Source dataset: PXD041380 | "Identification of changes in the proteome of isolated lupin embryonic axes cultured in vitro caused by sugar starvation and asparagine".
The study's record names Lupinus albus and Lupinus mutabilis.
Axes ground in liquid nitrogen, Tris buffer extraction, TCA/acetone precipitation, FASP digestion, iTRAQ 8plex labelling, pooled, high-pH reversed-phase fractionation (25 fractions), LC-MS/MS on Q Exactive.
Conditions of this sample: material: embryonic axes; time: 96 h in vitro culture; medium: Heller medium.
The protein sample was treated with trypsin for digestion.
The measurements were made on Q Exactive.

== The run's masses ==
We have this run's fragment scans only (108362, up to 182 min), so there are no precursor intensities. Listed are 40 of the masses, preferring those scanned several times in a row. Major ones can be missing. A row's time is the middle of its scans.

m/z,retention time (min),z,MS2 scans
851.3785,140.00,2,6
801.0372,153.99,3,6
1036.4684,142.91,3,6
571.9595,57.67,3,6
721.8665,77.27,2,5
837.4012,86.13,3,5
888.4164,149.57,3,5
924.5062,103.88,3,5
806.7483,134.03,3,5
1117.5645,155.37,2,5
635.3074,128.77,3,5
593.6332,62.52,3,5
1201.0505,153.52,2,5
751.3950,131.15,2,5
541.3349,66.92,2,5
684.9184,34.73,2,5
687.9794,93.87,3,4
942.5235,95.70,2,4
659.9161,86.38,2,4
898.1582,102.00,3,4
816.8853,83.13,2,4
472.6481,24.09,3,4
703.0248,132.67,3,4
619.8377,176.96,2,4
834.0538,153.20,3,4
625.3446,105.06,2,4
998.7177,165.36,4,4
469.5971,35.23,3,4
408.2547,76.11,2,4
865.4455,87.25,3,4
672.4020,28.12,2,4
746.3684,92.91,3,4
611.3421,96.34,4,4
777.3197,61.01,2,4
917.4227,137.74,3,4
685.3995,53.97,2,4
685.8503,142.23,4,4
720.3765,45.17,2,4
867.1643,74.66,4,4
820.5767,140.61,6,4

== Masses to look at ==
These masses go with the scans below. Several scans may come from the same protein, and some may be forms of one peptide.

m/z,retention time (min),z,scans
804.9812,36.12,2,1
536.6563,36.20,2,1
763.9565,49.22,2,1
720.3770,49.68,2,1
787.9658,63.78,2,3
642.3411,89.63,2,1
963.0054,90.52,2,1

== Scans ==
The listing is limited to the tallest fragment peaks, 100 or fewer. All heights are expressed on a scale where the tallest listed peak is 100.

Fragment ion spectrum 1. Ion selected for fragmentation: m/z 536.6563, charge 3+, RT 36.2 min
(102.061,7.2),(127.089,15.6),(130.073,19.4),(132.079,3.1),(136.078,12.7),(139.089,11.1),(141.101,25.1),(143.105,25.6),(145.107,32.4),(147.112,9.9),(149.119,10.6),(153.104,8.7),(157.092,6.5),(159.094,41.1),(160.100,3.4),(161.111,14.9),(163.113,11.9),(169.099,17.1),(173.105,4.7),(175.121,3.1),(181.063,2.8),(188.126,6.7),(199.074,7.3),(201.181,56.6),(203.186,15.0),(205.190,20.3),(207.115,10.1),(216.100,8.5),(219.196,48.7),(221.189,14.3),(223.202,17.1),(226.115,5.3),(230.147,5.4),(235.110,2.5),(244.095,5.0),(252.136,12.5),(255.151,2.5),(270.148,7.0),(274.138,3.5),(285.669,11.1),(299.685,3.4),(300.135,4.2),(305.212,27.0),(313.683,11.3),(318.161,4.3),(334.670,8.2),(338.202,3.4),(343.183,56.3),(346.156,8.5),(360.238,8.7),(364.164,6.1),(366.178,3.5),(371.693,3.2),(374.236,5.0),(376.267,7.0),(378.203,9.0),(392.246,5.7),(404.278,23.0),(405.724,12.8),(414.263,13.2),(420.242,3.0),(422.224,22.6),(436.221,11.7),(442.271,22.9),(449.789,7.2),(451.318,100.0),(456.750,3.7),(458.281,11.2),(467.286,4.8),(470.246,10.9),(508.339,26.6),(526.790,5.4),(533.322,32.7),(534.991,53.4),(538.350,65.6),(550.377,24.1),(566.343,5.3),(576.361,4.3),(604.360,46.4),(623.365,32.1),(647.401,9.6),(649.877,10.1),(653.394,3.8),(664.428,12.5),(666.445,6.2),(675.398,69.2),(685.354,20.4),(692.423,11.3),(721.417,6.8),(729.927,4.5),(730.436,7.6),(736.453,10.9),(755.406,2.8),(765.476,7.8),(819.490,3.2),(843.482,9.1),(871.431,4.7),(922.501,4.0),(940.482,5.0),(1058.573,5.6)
Explained peaks:
ion	m/z
y1	451.318
b4	675.398
b3	604.360
b2	533.322
tag ion	305.212
b1	404.278
y3	664.428
y6-H2O²⁺	458.281
y3-NH3	647.401
b6	843.482
y4	765.476
b8	1058.573
y4-H2O²⁺	374.236
y6²⁺	467.286
a3	576.361
y5-NH3	819.490
Candidate: [iTRAQ8plex]-VEAAPATNVK[iTRAQ8plex]
Certainty: 0.99
Source protein: Protein TIC 40, chloroplastic (LLUT_LOCUS35839, A0AAV1YMD3, Lupinus luteus)

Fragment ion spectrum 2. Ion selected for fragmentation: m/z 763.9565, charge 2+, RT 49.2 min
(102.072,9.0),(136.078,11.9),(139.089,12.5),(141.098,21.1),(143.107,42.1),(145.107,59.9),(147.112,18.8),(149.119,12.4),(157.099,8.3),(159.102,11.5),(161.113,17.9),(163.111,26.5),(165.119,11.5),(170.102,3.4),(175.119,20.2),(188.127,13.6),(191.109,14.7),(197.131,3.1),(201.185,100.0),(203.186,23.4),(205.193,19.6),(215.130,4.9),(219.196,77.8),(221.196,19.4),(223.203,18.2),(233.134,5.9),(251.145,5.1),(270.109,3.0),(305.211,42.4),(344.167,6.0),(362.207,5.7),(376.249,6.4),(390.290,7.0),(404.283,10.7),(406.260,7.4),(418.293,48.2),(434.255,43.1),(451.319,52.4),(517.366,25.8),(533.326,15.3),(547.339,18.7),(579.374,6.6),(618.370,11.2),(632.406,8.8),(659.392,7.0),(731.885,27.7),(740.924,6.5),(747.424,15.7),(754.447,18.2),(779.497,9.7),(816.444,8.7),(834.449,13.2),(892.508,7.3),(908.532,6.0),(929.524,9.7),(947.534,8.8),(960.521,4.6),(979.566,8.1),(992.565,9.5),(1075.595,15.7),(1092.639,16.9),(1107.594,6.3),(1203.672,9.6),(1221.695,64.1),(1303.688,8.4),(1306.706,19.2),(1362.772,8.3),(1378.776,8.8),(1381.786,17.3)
Explained peaks:
ion	m/z
y1	451.319
b1	434.255
tag ion	305.211
b2	547.339
p-H2O²⁺	754.447
y7	1092.639
b4	747.424
b7	1075.595
b5	834.449
b3	618.370
b6-H2O	929.524
y4	779.497
b6	947.534
b5-H2O	816.444
y6	979.566
a1	406.260
y2	579.374
y5	908.532
Candidate: [iTRAQ8plex]-ELAESIQK[iTRAQ8plex] with an M+1 precursor
Certainty: 0.99
Source protein: Malate dehydrogenase (Lalb_Chr09g0327061, A0A6A4Q0X4, Lupinus albus)

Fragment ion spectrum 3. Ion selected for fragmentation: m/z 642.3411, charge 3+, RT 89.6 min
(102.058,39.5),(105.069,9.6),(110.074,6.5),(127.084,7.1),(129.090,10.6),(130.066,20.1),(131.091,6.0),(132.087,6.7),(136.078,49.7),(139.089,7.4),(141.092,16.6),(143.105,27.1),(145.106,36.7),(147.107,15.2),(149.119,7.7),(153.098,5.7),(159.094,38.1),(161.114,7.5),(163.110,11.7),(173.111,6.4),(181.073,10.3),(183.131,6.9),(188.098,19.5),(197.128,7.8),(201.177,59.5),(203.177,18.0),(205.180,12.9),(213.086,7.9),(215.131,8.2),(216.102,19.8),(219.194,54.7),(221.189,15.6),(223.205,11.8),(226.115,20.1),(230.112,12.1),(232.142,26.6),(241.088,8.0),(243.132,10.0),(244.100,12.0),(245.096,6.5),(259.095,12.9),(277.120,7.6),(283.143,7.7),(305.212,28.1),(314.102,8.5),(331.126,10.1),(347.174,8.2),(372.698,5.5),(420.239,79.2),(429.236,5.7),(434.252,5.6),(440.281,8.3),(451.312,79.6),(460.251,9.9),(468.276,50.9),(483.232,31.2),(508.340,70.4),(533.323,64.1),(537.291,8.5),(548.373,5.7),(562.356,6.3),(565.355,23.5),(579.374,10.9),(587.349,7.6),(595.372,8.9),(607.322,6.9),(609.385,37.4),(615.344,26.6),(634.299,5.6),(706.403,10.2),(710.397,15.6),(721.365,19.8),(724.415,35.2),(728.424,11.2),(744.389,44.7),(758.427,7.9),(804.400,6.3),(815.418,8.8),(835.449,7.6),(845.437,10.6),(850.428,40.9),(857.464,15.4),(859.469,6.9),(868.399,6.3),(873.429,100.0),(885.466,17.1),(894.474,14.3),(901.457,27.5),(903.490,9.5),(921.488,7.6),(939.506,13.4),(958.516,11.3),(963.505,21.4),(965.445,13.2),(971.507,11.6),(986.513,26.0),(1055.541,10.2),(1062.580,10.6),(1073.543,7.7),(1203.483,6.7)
Explained peaks:
ion	m/z
b4	873.429
y2	508.340
b1	468.276
immonium Y	136.078
b3	744.389
y3	609.385
y4	724.415
tag ion	305.212
b2	615.344
b5	986.513
y6	939.506
a5	958.516
a4	845.437
b6-H2O	1055.541
y4-H2O	706.403
internal-SQD	331.126
a1	440.281
b6	1073.543
a2	587.349
y5-NH3	835.449
y6-H2O	921.488
Candidate: [iTRAQ8plex]-YFEEISQDTGK[iTRAQ8plex]
Certainty: 0.99
Source protein: Putative 50S ribosomal protein L30e (Lalb_Chr02g0156981, A0A6A4R1G5, Lupinus albus)

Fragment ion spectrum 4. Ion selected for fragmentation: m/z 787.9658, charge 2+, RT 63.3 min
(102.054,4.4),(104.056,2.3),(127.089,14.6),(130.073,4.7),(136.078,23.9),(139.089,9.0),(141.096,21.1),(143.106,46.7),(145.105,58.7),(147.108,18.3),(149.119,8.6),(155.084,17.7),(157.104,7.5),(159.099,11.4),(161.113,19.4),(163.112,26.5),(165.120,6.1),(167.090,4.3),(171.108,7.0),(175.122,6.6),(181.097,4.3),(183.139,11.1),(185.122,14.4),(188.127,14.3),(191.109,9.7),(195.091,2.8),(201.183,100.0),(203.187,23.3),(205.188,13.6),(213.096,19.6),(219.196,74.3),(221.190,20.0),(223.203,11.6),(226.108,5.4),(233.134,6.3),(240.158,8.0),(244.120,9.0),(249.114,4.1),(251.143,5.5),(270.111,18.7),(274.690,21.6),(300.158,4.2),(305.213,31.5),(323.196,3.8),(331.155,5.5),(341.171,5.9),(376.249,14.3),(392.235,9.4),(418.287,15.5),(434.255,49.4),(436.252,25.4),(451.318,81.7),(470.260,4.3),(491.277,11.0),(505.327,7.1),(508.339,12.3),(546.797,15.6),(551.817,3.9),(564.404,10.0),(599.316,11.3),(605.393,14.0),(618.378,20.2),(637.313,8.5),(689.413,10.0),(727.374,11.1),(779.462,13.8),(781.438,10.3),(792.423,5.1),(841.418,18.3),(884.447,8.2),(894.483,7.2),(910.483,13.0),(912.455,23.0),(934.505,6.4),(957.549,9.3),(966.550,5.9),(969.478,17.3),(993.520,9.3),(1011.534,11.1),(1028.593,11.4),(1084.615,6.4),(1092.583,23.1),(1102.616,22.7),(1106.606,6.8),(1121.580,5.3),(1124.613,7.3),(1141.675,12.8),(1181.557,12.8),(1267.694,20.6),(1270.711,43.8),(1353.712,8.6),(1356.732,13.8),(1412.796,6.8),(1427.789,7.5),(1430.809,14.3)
Explained peaks:
ion	m/z
y1	451.318
b1	434.255
tag ion	305.213
immonium Y	136.078
b3	618.378
p-NH3²⁺	779.462
b5	910.483
y7	1141.675
y6	1028.593
b6	1011.534
b4	781.438
y2	564.404
y5	957.549
b6-H2O	993.520
b7	1124.613
b7-H2O	1106.606
immonium E	102.054
Candidate: [iTRAQ8plex]-ELAYETIK[iTRAQ8plex]
Certainty: 0.99
Source protein: Putative ClpA/B family, ATP-dependent Clp protease ATP-binding subunit ClpA (Lalb_Chr02g0159021, A0A6A4QYX4, Lupinus albus)

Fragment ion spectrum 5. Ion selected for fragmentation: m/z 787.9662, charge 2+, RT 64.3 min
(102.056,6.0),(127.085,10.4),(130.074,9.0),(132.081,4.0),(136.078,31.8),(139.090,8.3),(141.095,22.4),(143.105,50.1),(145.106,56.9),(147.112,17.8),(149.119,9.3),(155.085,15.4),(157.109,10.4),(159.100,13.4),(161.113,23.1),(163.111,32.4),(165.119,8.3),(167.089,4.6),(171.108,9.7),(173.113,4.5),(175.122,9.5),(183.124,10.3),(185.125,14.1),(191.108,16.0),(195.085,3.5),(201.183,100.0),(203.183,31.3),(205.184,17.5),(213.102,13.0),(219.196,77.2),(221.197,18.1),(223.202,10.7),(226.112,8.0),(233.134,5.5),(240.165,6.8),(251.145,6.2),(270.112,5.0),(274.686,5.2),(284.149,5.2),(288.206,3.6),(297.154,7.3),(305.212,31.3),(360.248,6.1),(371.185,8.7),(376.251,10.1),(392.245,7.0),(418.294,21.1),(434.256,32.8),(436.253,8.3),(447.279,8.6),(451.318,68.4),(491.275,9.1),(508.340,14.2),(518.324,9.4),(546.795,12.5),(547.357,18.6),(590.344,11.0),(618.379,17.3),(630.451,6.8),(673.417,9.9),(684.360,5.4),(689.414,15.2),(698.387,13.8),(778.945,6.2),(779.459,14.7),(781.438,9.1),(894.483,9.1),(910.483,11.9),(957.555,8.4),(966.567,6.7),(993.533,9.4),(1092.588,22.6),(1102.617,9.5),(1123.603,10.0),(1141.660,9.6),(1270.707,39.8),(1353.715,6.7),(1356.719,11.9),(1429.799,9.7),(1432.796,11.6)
Same precursor as scan 4. Shared peaks include scan 4's b1, b3, b4, b5, y1 and y5.
Explained peaks:
ion	m/z
y1	451.318
b1	434.256
immonium Y	136.078
tag ion	305.212
b3	618.379
p-NH3²⁺	779.459
b5	910.483
b4	781.438
y5	957.555
immonium E	102.056
Candidate: [iTRAQ8plex]-ELAYETIK[iTRAQ8plex]
Certainty: 0.95
Source protein: Putative ClpA/B family, ATP-dependent Clp protease ATP-binding subunit ClpA (Lalb_Chr02g0159021, A0A6A4QYX4, Lupinus albus)

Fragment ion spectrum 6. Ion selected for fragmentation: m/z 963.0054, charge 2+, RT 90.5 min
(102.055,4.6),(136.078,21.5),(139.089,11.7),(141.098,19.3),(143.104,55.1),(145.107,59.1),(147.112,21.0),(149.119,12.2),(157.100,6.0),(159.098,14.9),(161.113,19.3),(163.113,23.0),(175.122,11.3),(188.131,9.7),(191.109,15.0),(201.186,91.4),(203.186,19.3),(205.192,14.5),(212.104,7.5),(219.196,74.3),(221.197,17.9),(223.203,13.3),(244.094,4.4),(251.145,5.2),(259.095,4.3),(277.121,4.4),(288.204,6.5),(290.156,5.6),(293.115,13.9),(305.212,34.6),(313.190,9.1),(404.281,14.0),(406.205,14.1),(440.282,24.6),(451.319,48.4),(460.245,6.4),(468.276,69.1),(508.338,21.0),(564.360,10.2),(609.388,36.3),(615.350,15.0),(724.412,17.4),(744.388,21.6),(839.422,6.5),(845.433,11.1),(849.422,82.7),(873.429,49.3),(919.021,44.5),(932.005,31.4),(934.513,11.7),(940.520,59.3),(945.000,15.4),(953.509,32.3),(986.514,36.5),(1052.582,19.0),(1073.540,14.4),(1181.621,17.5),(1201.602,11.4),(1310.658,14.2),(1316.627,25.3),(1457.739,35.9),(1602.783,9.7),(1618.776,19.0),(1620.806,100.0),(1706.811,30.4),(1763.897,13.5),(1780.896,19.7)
Same neutral mass as scan 3, in a different charge state. Shared peaks include that scan's b2, b3, b4, b5, b6, y2, y3 and y4.
Explained peaks:
ion	m/z
b1	468.276
b4	873.429
y1	451.319
b5	986.514
y3	609.388
y10	1457.739
tag ion	305.212
b8	1316.627
a1	440.282
b3	744.388
immonium Y	136.078
y2	508.338
y7	1052.582
y8	1181.621
y4	724.412
b2	615.350
b6	1073.540
y9	1310.658
b7	1201.602
a4	845.433
immonium E	102.055
Candidate: [iTRAQ8plex]-YFEEISQDTGK[iTRAQ8plex]
Certainty: 0.99
Source protein: Putative 50S ribosomal protein L30e (Lalb_Chr02g0156981, A0A6A4R1G5, Lupinus albus)

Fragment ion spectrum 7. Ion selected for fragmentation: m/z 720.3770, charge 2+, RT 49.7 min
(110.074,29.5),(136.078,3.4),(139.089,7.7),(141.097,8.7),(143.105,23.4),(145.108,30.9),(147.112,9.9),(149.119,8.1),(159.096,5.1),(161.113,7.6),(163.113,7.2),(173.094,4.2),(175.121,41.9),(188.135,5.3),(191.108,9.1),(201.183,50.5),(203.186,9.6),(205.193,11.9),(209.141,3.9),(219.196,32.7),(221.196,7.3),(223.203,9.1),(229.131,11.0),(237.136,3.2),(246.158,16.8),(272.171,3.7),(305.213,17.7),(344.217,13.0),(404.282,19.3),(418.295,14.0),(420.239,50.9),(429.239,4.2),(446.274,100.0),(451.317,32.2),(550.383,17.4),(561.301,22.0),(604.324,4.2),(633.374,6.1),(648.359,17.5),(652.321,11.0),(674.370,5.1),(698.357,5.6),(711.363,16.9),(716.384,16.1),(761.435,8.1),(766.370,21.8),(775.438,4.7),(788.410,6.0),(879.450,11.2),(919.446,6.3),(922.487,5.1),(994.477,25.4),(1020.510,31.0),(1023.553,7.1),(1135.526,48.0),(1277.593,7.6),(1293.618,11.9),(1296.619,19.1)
Explained peaks:
ion	m/z
y4	446.274
b1	420.239
y1	175.121
y9	1020.510
b6	994.477
y5	561.301
b4	766.370
tag ion	305.213
p-H2O²⁺	711.363
y2	246.158
b5	879.450
b3	652.321
y2-NH3	229.131
y6	674.370
y4-NH3	429.239
Candidate: [iTRAQ8plex]-DTMNIN[Deamidated]SLAR
Certainty: 0.99
Source protein: Lipoxygenase (LLUT_LOCUS33501, A0AAV1YEJ1, Lupinus luteus)

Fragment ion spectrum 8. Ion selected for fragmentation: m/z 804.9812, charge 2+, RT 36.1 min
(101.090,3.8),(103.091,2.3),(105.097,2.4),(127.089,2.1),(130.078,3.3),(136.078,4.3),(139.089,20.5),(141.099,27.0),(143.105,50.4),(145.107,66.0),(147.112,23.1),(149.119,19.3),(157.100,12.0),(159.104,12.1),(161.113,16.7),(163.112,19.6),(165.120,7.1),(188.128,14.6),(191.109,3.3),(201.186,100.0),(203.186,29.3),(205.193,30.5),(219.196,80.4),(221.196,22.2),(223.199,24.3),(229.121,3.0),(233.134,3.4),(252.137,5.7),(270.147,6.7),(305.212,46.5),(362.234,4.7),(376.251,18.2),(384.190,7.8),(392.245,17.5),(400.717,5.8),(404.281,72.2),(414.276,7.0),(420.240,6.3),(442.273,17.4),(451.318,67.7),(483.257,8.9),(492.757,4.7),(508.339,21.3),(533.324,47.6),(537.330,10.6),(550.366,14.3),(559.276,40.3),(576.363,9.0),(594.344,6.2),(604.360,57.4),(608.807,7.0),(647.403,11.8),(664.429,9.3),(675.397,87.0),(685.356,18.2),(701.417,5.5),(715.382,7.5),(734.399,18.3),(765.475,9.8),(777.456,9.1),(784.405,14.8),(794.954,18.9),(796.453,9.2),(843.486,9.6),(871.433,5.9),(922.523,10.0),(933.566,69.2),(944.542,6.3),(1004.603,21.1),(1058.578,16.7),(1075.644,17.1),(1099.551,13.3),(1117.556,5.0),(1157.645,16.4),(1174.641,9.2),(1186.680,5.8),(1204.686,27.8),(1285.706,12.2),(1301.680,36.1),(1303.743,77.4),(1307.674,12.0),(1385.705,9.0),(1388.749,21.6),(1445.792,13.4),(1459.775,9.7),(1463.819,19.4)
Explained peaks:
ion	m/z
b4	675.397
b1	404.281
y6	933.566
y1	451.318
b3	604.360
b2	533.324
tag ion	305.212
y9	1204.686
y7	1004.603
y8	1075.644
b8	1058.578
b9	1157.645
y3-NH3	647.403
y4	765.475
b6	843.486
y3	664.429
a3	576.363
internal-PATNV	483.257
internal-PATN	384.190
internal-PAT	270.147
b7	944.542
y9-H2O	1186.680
Candidate: [iTRAQ8plex]-VEAAPATNVK[iTRAQ8plex] with an M+1 precursor
Certainty: 0.99
Source protein: Protein TIC 40, chloroplastic (LLUT_LOCUS35839, A0AAV1YMD3, Lupinus luteus)

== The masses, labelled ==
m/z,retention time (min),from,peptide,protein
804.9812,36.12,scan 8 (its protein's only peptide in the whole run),[iTRAQ8plex]-VEAAPATNVK[iTRAQ8plex] with an M+1 precursor,"Protein TIC 40, chloroplastic (A0AAV1YMD3) (rests on one peptide)"
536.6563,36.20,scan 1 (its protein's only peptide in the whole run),[iTRAQ8plex]-VEAAPATNVK[iTRAQ8plex],"Protein TIC 40, chloroplastic (A0AAV1YMD3) (rests on one peptide)"
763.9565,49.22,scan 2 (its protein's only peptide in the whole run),[iTRAQ8plex]-ELAESIQK[iTRAQ8plex] with an M+1 precursor,Malate dehydrogenase (A0A6A4Q0X4) (rests on one peptide)
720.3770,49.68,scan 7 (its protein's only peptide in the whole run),[iTRAQ8plex]-DTMNIN[Deamidated]SLAR,Lipoxygenase (A0AAV1YEJ1) (rests on one peptide)
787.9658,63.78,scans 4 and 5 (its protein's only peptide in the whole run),[iTRAQ8plex]-ELAYETIK[iTRAQ8plex],"Putative ClpA/B family, ATP-dependent Clp protease ATP-binding subunit ClpA (A0A6A4QYX4) (rests on one peptide)"
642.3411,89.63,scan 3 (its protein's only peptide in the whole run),[iTRAQ8plex]-YFEEISQDTGK[iTRAQ8plex],Putative 50S ribosomal protein L30e (A0A6A4R1G5) (rests on one peptide)
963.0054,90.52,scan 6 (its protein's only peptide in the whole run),[iTRAQ8plex]-YFEEISQDTGK[iTRAQ8plex],Putative 50S ribosomal protein L30e (A0A6A4R1G5) (rests on one peptide)